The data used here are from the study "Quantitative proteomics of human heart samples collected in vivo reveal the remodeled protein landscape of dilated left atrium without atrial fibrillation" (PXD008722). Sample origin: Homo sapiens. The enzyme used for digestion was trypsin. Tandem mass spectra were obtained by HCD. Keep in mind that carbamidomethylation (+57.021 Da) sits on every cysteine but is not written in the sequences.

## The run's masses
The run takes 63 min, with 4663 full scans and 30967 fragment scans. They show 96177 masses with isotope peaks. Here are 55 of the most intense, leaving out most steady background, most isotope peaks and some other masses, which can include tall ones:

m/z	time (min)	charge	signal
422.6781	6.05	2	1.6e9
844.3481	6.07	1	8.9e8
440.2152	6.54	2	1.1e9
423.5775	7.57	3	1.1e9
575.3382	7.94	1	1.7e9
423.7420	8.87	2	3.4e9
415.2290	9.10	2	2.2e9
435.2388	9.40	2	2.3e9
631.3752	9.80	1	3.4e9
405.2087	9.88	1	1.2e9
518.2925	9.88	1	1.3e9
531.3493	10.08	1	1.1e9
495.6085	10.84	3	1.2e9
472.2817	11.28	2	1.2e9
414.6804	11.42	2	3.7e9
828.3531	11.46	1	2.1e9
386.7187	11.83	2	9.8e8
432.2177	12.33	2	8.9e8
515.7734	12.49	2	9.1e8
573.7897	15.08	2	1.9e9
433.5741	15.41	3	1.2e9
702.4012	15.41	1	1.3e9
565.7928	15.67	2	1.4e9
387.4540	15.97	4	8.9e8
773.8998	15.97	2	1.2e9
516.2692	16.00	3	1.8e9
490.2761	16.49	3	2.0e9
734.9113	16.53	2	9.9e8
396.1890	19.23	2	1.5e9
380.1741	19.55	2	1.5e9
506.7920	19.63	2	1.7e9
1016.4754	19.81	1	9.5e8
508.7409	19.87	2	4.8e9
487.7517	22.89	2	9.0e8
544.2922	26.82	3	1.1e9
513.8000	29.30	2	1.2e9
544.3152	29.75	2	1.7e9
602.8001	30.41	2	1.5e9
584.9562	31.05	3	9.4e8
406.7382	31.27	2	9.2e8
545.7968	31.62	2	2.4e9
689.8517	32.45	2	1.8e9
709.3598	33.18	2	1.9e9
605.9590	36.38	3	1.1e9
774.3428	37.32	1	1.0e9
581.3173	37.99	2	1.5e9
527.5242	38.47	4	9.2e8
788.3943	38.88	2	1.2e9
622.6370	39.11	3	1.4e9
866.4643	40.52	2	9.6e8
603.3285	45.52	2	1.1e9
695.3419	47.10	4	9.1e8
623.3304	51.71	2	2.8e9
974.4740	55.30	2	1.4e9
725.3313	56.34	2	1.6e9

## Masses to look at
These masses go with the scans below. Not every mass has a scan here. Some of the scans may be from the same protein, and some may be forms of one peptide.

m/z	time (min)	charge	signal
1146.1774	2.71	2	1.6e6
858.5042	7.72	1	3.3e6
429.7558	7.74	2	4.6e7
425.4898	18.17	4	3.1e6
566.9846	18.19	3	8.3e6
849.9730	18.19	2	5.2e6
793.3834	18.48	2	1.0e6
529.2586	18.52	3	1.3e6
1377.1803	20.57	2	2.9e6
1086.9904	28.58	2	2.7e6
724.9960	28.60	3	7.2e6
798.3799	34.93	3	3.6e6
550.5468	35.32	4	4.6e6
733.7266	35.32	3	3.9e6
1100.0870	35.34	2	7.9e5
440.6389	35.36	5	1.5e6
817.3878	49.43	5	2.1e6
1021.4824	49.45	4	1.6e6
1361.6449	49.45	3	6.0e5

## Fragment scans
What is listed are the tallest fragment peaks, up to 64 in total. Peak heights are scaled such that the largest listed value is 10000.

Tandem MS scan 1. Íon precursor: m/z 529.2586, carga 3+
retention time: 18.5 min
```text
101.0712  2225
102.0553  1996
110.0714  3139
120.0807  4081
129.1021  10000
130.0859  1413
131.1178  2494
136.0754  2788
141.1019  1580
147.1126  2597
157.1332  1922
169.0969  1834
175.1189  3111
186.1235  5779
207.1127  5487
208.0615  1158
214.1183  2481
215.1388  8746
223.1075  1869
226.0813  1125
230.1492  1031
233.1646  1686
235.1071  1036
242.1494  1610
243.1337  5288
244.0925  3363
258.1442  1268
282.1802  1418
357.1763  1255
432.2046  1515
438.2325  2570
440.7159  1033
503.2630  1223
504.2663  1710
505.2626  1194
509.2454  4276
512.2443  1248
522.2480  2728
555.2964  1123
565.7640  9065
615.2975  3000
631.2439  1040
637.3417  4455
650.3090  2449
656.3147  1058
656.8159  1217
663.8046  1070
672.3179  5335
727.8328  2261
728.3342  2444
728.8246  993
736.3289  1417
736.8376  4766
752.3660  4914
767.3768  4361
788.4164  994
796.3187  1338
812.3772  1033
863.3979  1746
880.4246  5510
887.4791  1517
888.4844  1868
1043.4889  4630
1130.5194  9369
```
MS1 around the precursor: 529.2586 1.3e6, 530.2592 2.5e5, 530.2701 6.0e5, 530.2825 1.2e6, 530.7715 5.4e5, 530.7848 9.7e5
Assigned peaks: 175.1189 -> y1 +R; 509.2454 -> y4 +GNY; 637.3417 -> y5 +K; 752.3660 -> y6 +D; 880.4246 -> y7 +Q; 440.7159 -> y7++; 1043.4889 -> y8 +Y; 522.2480 -> y8++; 1130.5194 -> y9 +S; 565.7640 -> y9++; 615.2975 -> y10++ +V; 672.3179 -> y11++ +N; 736.8376 -> y12++ +E; 243.1337 -> b2 +IE; 357.1763 -> b3 +N; 863.3979 -> y7-NH3; 432.2046 -> y7-NH3++; 663.8046 -> y11-NH3++; 727.8328 -> y12-H2O++; 438.2325 -> b4-H2O; 215.1388 -> a2; 186.1235 -> KG internal; 214.1183 -> NV internal; 226.0813 -> EN-H2O internal; 244.0925 -> EN internal; 101.0712 -> imm(Q); 102.0553 -> imm(E); 136.0754 -> imm(Y); 728.3342 -> y12-H2O++ iso1
Peptide: IENVSYQDKGNYR
Est. probability: 0.99
Other candidates: nothing close

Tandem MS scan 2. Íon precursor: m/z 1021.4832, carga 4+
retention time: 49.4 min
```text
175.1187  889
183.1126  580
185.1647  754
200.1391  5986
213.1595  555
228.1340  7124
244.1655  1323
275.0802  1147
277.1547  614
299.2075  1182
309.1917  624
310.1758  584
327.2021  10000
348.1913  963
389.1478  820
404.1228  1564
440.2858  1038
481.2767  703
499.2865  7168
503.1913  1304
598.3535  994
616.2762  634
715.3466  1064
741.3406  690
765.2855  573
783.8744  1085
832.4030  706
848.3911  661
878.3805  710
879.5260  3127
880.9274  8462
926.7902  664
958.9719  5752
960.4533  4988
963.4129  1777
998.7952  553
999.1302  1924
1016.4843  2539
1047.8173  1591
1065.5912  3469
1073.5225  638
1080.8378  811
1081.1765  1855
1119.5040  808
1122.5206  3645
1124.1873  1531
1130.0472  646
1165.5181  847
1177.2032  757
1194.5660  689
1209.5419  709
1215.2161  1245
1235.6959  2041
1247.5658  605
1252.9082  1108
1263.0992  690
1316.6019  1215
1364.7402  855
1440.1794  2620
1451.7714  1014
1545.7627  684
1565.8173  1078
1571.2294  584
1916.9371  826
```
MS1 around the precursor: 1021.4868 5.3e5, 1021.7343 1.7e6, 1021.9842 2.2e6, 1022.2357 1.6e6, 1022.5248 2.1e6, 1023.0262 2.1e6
Assigned peaks: 175.1187 -> y1 +R; 741.3406 -> y6; 1122.5206 -> y9 +PFH; 1316.6019 -> y11 +GH; 715.3466 -> y12++ +L; 783.8744 -> y13++ +H; 832.4030 -> y14++ +P; 880.9274 -> y15++ +P; 1916.9371 -> y17 +GV; 958.9719 -> y17++; 1016.4843 -> y18++ +N[Deamidated]; 1130.0472 -> y20++ +NI; 1194.5660 -> y21++ +E; 1263.0992 -> y22++ +H; 1440.1794 -> y25++ +PQE; 960.4533 -> y25+++; 998.7952 -> y26+++ +D; 1571.2294 -> y27++ +F; 1047.8173 -> y27+++; 1080.8378 -> y28+++ +V; 1177.2032 -> y30+++ +CE; 1215.2161 -> y31+++ +N; 1252.9082 -> y32+++ +I; 228.1340 -> b2 +NL; 327.2021 -> b3 +V; 440.2858 -> b4 +I; 848.3911 -> b14++; 309.1917 -> b3-H2O; 310.1758 -> b3-NH3; 200.1391 -> a2; 299.2075 -> a3; 185.1647 -> LV-CO internal; 213.1595 -> LV internal; 275.0802 -> NC internal; 389.1478 -> CEV internal; 404.1228 -> NCE internal; 503.1913 -> NCEV internal; 1081.1765 -> y28+++ iso1
Peptide: NLVINCEVFDPQEHENIN[Deamidated]GVPPHLGHPFHWGGHER
Est. probability: 0.98
Other candidates: nothing close

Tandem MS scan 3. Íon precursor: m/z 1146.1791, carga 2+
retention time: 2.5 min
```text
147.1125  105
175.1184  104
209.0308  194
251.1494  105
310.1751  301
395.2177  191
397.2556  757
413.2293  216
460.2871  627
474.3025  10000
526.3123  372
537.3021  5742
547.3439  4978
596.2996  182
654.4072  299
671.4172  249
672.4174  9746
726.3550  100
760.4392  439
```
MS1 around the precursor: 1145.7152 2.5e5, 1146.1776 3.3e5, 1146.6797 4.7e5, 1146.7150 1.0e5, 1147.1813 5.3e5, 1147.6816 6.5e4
Assigned peaks: -
Peptide: no peptide assigned

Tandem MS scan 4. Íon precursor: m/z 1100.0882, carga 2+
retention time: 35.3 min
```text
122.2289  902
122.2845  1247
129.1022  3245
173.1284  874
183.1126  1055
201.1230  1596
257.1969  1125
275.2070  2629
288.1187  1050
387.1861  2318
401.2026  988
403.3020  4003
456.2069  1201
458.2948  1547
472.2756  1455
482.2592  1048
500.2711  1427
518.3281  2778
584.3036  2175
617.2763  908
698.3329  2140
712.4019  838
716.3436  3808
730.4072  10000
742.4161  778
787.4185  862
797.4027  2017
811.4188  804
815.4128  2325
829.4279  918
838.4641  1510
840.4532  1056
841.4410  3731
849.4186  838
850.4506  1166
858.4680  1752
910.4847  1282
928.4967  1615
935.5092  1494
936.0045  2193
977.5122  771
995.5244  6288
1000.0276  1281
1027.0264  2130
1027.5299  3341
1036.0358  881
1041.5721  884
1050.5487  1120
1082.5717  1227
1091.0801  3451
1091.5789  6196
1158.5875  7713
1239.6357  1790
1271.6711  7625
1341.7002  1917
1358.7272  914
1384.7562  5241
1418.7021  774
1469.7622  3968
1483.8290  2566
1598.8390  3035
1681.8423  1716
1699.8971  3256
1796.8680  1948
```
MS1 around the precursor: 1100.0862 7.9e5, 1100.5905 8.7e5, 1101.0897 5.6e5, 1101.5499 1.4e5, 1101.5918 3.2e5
Assigned peaks: 275.2070 -> y2 +KK; 403.3020 -> y3 +K; 518.3281 -> y4 +D; 730.4072 -> y6 +PD; 858.4680 -> y7 +Q; 995.5244 -> y8 +H; 1158.5875 -> y9 +Y; 1271.6711 -> y10 +L; 1384.7562 -> y11 +I; 1483.8290 -> y12 +V; 742.4161 -> y12++; 1598.8390 -> y13 +D; 1699.8971 -> y14 +T; 850.4506 -> y14++; 935.5092 -> y16++ +GL; 1000.0276 -> y17++ +E; 1050.5487 -> y18++ +T; 201.1230 -> b2 +VT; 387.1861 -> b4 +EG; 500.2711 -> b5 +L; 716.3436 -> b7 +TD; 815.4128 -> b8 +V; 928.4967 -> b9 +I; 1041.5721 -> b10 +L; 1341.7002 -> b12 +YH; 1469.7622 -> b13 +Q; 1681.8423 -> b15 +PD; 1796.8680 -> b16 +D; 1027.0264 -> b18++ +KK; 129.1022 -> y1-H2O; 257.1969 -> y2-H2O; 712.4019 -> y6-H2O; 840.4532 -> y7-H2O; 977.5122 -> y8-H2O; 183.1126 -> b2-H2O; 482.2592 -> b5-H2O; 698.3329 -> b7-H2O; 797.4027 -> b8-H2O; 910.4847 -> b9-H2O; 173.1284 -> a2; 472.2756 -> a5; 787.4185 -> a8; 1091.0801 -> parent-H2O++; 1091.5789 -> parent-NH3++; 288.1187 -> TEG internal; 401.2026 -> TEGL internal; 456.2069 -> PDDK internal; 584.3036 -> PDDKK internal; 936.0045 -> y16++ iso1; 1027.5299 -> b18++ iso1
Peptide: VTEGLTDVILYHQPDDKKK
Est. probability: 0.99
Other candidates: nothing close

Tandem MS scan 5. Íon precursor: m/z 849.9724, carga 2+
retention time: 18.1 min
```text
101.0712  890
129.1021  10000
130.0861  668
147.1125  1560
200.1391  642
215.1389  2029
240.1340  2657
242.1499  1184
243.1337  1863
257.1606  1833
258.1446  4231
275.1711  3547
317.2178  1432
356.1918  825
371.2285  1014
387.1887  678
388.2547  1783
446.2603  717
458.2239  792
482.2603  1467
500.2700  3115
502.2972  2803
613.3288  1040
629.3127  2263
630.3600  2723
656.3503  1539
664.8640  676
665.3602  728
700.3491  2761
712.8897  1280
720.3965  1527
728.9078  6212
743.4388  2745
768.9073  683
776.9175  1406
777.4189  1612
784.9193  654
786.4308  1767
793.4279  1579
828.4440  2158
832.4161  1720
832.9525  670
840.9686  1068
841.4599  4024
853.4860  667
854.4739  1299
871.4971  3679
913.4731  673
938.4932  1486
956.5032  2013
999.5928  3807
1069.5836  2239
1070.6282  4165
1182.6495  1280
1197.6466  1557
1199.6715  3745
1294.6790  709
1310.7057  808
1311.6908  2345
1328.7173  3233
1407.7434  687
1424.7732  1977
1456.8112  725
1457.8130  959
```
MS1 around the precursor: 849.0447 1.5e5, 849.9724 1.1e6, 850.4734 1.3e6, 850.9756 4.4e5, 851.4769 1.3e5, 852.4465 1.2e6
Assigned peaks: 147.1125 -> y1 +K; 275.1711 -> y2 +Q; 388.2547 -> y3 +L; 502.2972 -> y4 +N; 630.3600 -> y5 +Q; 743.4388 -> y6 +I; 871.4971 -> y7 +Q; 999.5928 -> y8 +K; 1070.6282 -> y9 +A; 1199.6715 -> y10 +E; 1328.7173 -> y11 +E; 664.8640 -> y11++; 1456.8112 -> y12 +K; 728.9078 -> y12++; 793.4279 -> y13++ +E; 243.1337 -> b2 +LE; 371.2285 -> b3 +K; 500.2700 -> b4 +E; 629.3127 -> b5 +E; 700.3491 -> b6 +A; 828.4440 -> b7 +K; 956.5032 -> b8 +Q; 1069.5836 -> b9 +I; 1197.6466 -> b10 +Q; 1311.6908 -> b11 +N; 656.3503 -> b11++; 1424.7732 -> b12 +L; 712.8897 -> b12++; 776.9175 -> b13++ +Q; 129.1021 -> y1-H2O; 130.0861 -> y1-NH3; 257.1606 -> y2-H2O; 258.1446 -> y2-NH3; 613.3288 -> y5-NH3; 854.4739 -> y7-NH3; 1182.6495 -> y10-NH3; 1310.7057 -> y11-H2O; 720.3965 -> y12-NH3++; 784.9193 -> y13-NH3++; 482.2603 -> b4-H2O; 938.4932 -> b8-H2O; 1407.7434 -> b12-NH3; 215.1389 -> a2; 840.9686 -> parent-H2O++; 841.4599 -> parent-NH3++; 200.1391 -> AK internal; 242.1499 -> QI internal; 356.1918 -> IQN internal; 387.1887 -> EKE internal; 458.2239 -> KEEA internal; 101.0712 -> imm(Q); 665.3602 -> y11++ iso1; 777.4189 -> b13++ iso1; 1457.8130 -> y12 iso1
Peptide: LEKEEAKQIQNLQK
Est. probability: 0.99
Other candidates: nothing close

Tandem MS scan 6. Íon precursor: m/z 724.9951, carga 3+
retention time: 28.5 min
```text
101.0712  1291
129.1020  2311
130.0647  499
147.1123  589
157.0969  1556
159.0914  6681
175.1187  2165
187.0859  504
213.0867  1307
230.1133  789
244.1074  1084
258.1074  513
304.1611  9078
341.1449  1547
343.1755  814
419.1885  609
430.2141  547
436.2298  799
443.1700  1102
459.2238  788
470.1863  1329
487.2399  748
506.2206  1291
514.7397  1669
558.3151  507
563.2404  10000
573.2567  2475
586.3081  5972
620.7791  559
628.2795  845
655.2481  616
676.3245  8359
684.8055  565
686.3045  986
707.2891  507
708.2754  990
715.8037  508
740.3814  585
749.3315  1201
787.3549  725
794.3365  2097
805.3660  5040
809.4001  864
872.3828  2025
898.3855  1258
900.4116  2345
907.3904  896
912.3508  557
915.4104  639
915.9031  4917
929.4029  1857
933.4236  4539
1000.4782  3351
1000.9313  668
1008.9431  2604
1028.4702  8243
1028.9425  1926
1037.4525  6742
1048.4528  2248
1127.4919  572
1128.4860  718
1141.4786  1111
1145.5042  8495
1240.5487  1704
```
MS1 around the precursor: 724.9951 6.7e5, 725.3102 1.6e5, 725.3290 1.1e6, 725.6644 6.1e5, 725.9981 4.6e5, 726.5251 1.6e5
Assigned peaks: 175.1187 -> y1 +R; 304.1611 -> y2 +E; 419.1885 -> y3 +D; 506.2206 -> y4 +S; 563.2404 -> y5 +G; 676.3245 -> y6 +L; 805.3660 -> y7 +E; 933.4236 -> y8 +Q; 1048.4528 -> y9 +D; 1145.5042 -> y10 +P; 573.2567 -> y10++; 794.3365 -> y14++; 872.3828 -> y15++ +R; 915.9031 -> y16++ +S; 1008.9431 -> y17++ +W; 1037.4525 -> y18++ +G; 157.0969 -> b2 +VG; 343.1755 -> b3 +W; 586.3081 -> b5 +SR; 740.3814 -> b7 +PG; 900.4116 -> b8 +C; 1028.4702 -> b9 +Q; 514.7397 -> b9++; 1240.5487 -> b11 +PD; 620.7791 -> b11++; 684.8055 -> b12++ +Q; 749.3315 -> b13++ +E; 787.3549 -> y7-H2O; 915.4104 -> y8-H2O; 1127.4919 -> y10-H2O; 1128.4860 -> y10-NH3; 628.2795 -> y11-H2O++; 907.3904 -> y16-NH3++; 1028.9425 -> y18-NH3++; 129.1020 -> a2; 558.3151 -> a5; 1000.4782 -> a9; 213.0867 -> PD internal; 230.1133 -> QE-CO internal; 244.1074 -> GW internal; 258.1074 -> QE internal; 341.1449 -> QPD internal; 443.1700 -> PGCQ internal; 470.1863 -> PDQE internal; 487.2399 -> GWSR internal; 655.2481 -> PGCQPD internal; 101.0712 -> imm(Q); 159.0914 -> imm(W)
Peptide: VGWSRPGCQPDQELGSDER
Est. probability: 0.99
Other candidates: nothing close

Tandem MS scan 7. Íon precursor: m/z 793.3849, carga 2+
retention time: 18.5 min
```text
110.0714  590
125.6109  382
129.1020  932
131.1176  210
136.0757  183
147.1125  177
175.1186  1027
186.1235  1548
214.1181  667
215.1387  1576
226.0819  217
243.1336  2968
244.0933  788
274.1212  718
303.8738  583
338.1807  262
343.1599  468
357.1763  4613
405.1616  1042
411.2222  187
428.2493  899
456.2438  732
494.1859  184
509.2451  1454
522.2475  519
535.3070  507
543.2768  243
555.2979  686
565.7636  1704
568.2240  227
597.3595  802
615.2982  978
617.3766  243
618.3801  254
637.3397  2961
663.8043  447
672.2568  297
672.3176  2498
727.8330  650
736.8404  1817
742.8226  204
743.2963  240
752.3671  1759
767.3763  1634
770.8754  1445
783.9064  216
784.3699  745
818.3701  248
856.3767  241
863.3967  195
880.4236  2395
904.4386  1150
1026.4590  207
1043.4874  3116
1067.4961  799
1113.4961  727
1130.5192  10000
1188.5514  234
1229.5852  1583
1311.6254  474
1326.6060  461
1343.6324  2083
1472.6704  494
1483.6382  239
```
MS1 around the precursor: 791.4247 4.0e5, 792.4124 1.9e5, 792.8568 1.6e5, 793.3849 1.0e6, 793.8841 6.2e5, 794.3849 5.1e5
The same neutral mass as scan 1, in a different charge state and at about the same time. The peaks in common include scan 1's y7, y8, y8++, y9, y9++, y10++, y11++ and y12++.
Assigned peaks: 175.1186 -> y1 +R; 338.1807 -> y2 +Y; 509.2451 -> y4 +GN; 637.3397 -> y5 +K; 752.3671 -> y6 +D; 880.4236 -> y7 +Q; 1043.4874 -> y8 +Y; 522.2475 -> y8++; 1130.5192 -> y9 +S; 565.7636 -> y9++; 1229.5852 -> y10 +V; 615.2982 -> y10++; 1343.6324 -> y11 +N; 672.3176 -> y11++; 1472.6704 -> y12 +E; 736.8404 -> y12++; 243.1336 -> b2 +IE; 357.1763 -> b3 +N; 456.2438 -> b4 +V; 543.2768 -> b5 +S; 863.3967 -> y7-NH3; 1026.4590 -> y8-NH3; 1113.4961 -> y9-NH3; 1326.6060 -> y11-NH3; 663.8043 -> y11-NH3++; 727.8330 -> y12-H2O++; 215.1387 -> a2; 428.2493 -> a4; 784.3699 -> parent-H2O++; 186.1235 -> KG internal; 214.1181 -> NV internal; 226.0819 -> EN-H2O internal; 244.0933 -> EN internal; 343.1599 -> ENV internal; 494.1859 -> SYQD internal; 136.0757 -> imm(Y)
Peptide: IENVSYQDKGNYR
Est. probability: 0.99
Other candidates: nothing close

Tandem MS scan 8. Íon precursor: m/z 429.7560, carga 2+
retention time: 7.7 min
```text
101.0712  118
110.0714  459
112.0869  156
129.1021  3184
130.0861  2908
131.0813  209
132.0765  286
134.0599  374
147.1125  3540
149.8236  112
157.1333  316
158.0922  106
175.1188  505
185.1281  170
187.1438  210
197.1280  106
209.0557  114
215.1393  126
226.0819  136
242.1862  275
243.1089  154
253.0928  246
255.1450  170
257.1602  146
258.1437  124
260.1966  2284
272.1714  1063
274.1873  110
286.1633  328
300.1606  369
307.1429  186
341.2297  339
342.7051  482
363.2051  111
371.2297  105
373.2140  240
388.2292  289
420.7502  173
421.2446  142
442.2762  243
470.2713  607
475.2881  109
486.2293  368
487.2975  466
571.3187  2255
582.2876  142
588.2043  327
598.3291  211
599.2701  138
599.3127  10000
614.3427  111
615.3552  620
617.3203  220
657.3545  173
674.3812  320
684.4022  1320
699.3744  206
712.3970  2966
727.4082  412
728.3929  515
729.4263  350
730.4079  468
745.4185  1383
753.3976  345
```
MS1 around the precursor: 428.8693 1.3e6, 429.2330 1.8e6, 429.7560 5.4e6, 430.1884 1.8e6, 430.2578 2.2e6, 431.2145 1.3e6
Assigned peaks: 147.1125 -> y1 +K; 260.1966 -> y2 +I; 674.3812 -> y5 +REE; 745.4185 -> y6 +A; 373.2140 -> y6++; 185.1281 -> b2 +IA; 341.2297 -> b3 +R; 470.2713 -> b4 +E; 599.3127 -> b5 +E; 300.1606 -> b5++; 712.3970 -> b6 +I; 129.1021 -> y1-H2O; 130.0861 -> y1-NH3; 242.1862 -> y2-H2O; 371.2297 -> y3-H2O; 657.3545 -> y5-NH3; 727.4082 -> y6-H2O; 728.3929 -> y6-NH3; 582.2876 -> b5-NH3; 157.1333 -> a2; 442.2762 -> a4; 571.3187 -> a5; 684.4022 -> a6; 420.7502 -> parent-H2O++; 421.2446 -> parent-NH3++; 486.2293 -> AREE internal; 112.0869 -> imm(R-NH3)
Peptide: IAREEIK
Est. probability: 0.90
Other candidates: LAREEIK, 0.10
These differ only by I and L, which have the same mass.

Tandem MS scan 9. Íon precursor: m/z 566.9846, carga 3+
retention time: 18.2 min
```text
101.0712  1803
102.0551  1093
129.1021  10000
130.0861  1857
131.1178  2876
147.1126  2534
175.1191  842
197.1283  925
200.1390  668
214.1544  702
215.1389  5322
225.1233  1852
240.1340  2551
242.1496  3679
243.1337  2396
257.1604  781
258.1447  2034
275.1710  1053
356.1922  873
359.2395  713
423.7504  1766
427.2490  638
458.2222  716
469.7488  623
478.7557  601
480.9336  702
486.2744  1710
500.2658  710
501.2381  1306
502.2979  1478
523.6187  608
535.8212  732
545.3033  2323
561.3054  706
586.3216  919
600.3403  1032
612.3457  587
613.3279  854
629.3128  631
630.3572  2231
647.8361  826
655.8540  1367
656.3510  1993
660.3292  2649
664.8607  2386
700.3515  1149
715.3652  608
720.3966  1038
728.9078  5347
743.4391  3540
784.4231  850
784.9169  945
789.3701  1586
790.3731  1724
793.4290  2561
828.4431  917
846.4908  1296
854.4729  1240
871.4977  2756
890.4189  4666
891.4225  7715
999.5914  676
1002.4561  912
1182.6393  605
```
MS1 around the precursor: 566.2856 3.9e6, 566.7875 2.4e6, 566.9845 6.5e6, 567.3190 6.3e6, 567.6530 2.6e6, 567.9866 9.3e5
The same neutral mass as scan 5, at another charge and at about the same time. Shared peaks include that scan's y4, y5, y6, y7, y8, y11++, y12++ and y13++.
Assigned peaks: 147.1126 -> y1 +K; 275.1710 -> y2 +Q; 502.2979 -> y4 +NL; 630.3572 -> y5 +Q; 743.4391 -> y6 +I; 871.4977 -> y7 +Q; 999.5914 -> y8 +K; 535.8212 -> y9++ +A; 600.3403 -> y10++ +E; 664.8607 -> y11++ +E; 728.9078 -> y12++ +K; 486.2744 -> y12+++; 793.4290 -> y13++ +E; 243.1337 -> b2 +LE; 500.2658 -> b4 +KE; 629.3128 -> b5 +E; 700.3515 -> b6 +A; 828.4431 -> b7 +K; 478.7557 -> b8++ +Q; 656.3510 -> b11++ +IQN; 129.1021 -> y1-H2O; 130.0861 -> y1-NH3; 257.1604 -> y2-H2O; 258.1447 -> y2-NH3; 613.3279 -> y5-NH3; 854.4729 -> y7-NH3; 1182.6393 -> y10-NH3; 655.8540 -> y11-H2O++; 720.3966 -> y12-NH3++; 784.4231 -> y13-H2O++; 784.9169 -> y13-NH3++; 225.1233 -> b2-H2O; 469.7488 -> b8-H2O++; 647.8361 -> b11-NH3++; 215.1389 -> a2; 561.3054 -> parent-NH3+++; 200.1390 -> AK internal; 214.1544 -> QI-CO internal; 242.1496 -> QI internal; 356.1922 -> IQN internal; 458.2222 -> KEEA internal; 101.0712 -> imm(Q); 102.0551 -> imm(E)
Peptide: LEKEEAKQIQNLQK
Est. probability: 0.99
Other candidates: nothing close

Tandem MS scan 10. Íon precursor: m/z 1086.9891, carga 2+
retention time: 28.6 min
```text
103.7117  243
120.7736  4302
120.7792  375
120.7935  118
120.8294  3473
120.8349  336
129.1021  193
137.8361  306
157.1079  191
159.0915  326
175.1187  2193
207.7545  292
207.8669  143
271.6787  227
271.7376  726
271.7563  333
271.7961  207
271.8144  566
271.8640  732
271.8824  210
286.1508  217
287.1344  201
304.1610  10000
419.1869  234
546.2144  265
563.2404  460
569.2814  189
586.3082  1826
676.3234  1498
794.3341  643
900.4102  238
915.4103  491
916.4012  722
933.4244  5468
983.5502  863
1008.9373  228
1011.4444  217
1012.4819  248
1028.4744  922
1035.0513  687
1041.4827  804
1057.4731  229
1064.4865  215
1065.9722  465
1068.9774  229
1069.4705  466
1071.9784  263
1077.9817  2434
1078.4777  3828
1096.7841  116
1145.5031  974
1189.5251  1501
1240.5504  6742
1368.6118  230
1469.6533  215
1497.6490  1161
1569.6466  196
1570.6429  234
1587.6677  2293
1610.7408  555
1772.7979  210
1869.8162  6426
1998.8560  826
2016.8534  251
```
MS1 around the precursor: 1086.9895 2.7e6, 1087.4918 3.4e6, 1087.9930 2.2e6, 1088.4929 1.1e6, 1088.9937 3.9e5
The same neutral mass as scan 6, at another charge and at about the same time. Recurring here: that scan's y2, y3, y5, y6, y8, y10, y14++ and y17++.
Assigned peaks: 175.1187 -> y1 +R; 304.1610 -> y2 +E; 419.1869 -> y3 +D; 563.2404 -> y5 +GS; 676.3234 -> y6 +L; 933.4244 -> y8 +QE; 1145.5031 -> y10 +PD; 1587.6677 -> y14; 794.3341 -> y14++; 1008.9373 -> y17++ +WSR; 586.3082 -> b5; 900.4102 -> b8 +PGC; 1028.4744 -> b9 +Q; 1240.5504 -> b11 +PD; 1368.6118 -> b12 +Q; 1497.6490 -> b13 +E; 1610.7408 -> b14 +L; 1869.8162 -> b17 +GSD; 1998.8560 -> b18 +E; 157.1079 -> y1-H2O; 286.1508 -> y2-H2O; 287.1344 -> y2-NH3; 546.2144 -> y5-NH3; 915.4103 -> y8-H2O; 916.4012 -> y8-NH3; 1569.6466 -> y14-H2O; 1570.6429 -> y14-NH3; 569.2814 -> b5-NH3; 1011.4444 -> b9-NH3; 129.1021 -> a2; 1469.6533 -> a13; 1077.9817 -> parent-H2O++; 1078.4777 -> parent-NH3++; 159.0915 -> imm(W)
Peptide: VGWSRPGCQPDQELGSDER
Est. probability: 0.99
Other candidates: nothing close

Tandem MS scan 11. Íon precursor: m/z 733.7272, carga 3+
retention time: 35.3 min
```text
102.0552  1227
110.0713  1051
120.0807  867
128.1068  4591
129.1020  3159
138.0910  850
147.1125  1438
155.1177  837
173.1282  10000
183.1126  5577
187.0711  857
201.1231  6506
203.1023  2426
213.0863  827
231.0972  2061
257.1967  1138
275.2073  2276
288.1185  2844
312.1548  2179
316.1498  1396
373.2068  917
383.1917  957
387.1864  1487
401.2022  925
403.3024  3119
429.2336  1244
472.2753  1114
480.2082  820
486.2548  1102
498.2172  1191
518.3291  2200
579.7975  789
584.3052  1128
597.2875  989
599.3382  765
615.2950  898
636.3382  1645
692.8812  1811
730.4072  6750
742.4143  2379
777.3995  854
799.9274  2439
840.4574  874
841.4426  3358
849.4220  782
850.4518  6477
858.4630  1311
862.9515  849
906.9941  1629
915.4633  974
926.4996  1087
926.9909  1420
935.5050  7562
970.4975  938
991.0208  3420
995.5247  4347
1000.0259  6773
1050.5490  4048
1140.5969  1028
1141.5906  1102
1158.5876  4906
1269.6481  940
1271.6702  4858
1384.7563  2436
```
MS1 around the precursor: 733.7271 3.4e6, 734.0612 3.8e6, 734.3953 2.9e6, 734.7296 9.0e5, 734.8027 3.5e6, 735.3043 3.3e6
Same neutral mass as scan 4, at another charge and at about the same time. Recurring here: scan 4's y9, y10, y11, y12++, y14++, y16++, y17++ and y18++.
Assigned peaks: 147.1125 -> y1 +K; 275.2073 -> y2 +K; 403.3024 -> y3 +K; 518.3291 -> y4 +D; 730.4072 -> y6 +PD; 858.4630 -> y7 +Q; 995.5247 -> y8 +H; 1158.5876 -> y9 +Y; 579.7975 -> y9++; 1271.6702 -> y10 +L; 636.3382 -> y10++; 1384.7563 -> y11 +I; 692.8812 -> y11++; 742.4143 -> y12++ +V; 799.9274 -> y13++ +D; 850.4518 -> y14++ +T; 906.9941 -> y15++ +L; 935.5050 -> y16++ +G; 1000.0259 -> y17++ +E; 1050.5490 -> y18++ +T; 201.1231 -> b2 +VT; 387.1864 -> b4 +EG; 129.1020 -> y1-H2O; 257.1967 -> y2-H2O; 840.4574 -> y7-H2O; 841.4426 -> y7-NH3; 926.4996 -> y16-H2O++; 926.9909 -> y16-NH3++; 991.0208 -> y17-H2O++; 183.1126 -> b2-H2O; 312.1548 -> b3-H2O; 173.1282 -> a2; 187.0711 -> EG internal; 203.1023 -> TE-CO internal; 213.0863 -> PD internal; 231.0972 -> TE internal; 288.1185 -> TEG internal; 316.1498 -> TDV internal; 401.2022 -> TEGL internal; 429.2336 -> LTDV internal; 584.3052 -> PDDKK internal; 102.0552 -> imm(E); 110.0713 -> imm(H)
Peptide: VTEGLTDVILYHQPDDKKK
Est. probability: 0.99
Other candidates: nothing close

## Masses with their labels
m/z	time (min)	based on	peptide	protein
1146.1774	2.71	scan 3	not assigned	-
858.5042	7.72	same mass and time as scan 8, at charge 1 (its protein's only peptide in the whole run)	IAREEIK	COX20 (or a close relative) (rests on one peptide)
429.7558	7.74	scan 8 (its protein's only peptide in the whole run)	IAREEIK	COX20 (or a close relative) (rests on one peptide)
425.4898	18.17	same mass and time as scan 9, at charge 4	LEKEEAKQIQNLQK	PRKAR1A
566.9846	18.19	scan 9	LEKEEAKQIQNLQK	PRKAR1A
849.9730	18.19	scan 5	LEKEEAKQIQNLQK	PRKAR1A
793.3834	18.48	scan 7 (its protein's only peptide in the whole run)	IENVSYQDKGNYR	CHL1 (rests on one peptide)
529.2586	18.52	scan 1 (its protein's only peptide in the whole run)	IENVSYQDKGNYR	CHL1 (rests on one peptide)
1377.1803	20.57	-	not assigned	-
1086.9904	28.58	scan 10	VGWSRPGCQPDQELGSDER	RYR2
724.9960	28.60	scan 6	VGWSRPGCQPDQELGSDER	RYR2
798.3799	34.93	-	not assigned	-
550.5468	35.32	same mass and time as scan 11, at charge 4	VTEGLTDVILYHQPDDKKK	SYNCRIP
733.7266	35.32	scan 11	VTEGLTDVILYHQPDDKKK	SYNCRIP
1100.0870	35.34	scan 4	VTEGLTDVILYHQPDDKKK	SYNCRIP
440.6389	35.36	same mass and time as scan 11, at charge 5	VTEGLTDVILYHQPDDKKK	SYNCRIP
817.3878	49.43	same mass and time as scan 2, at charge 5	NLVINCEVFDPQEHENIN[Deamidated]GVPPHLGHPFHWGGHER	HRG
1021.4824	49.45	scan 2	NLVINCEVFDPQEHENIN[Deamidated]GVPPHLGHPFHWGGHER	HRG
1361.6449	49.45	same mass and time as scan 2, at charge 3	NLVINCEVFDPQEHENIN[Deamidated]GVPPHLGHPFHWGGHER	HRG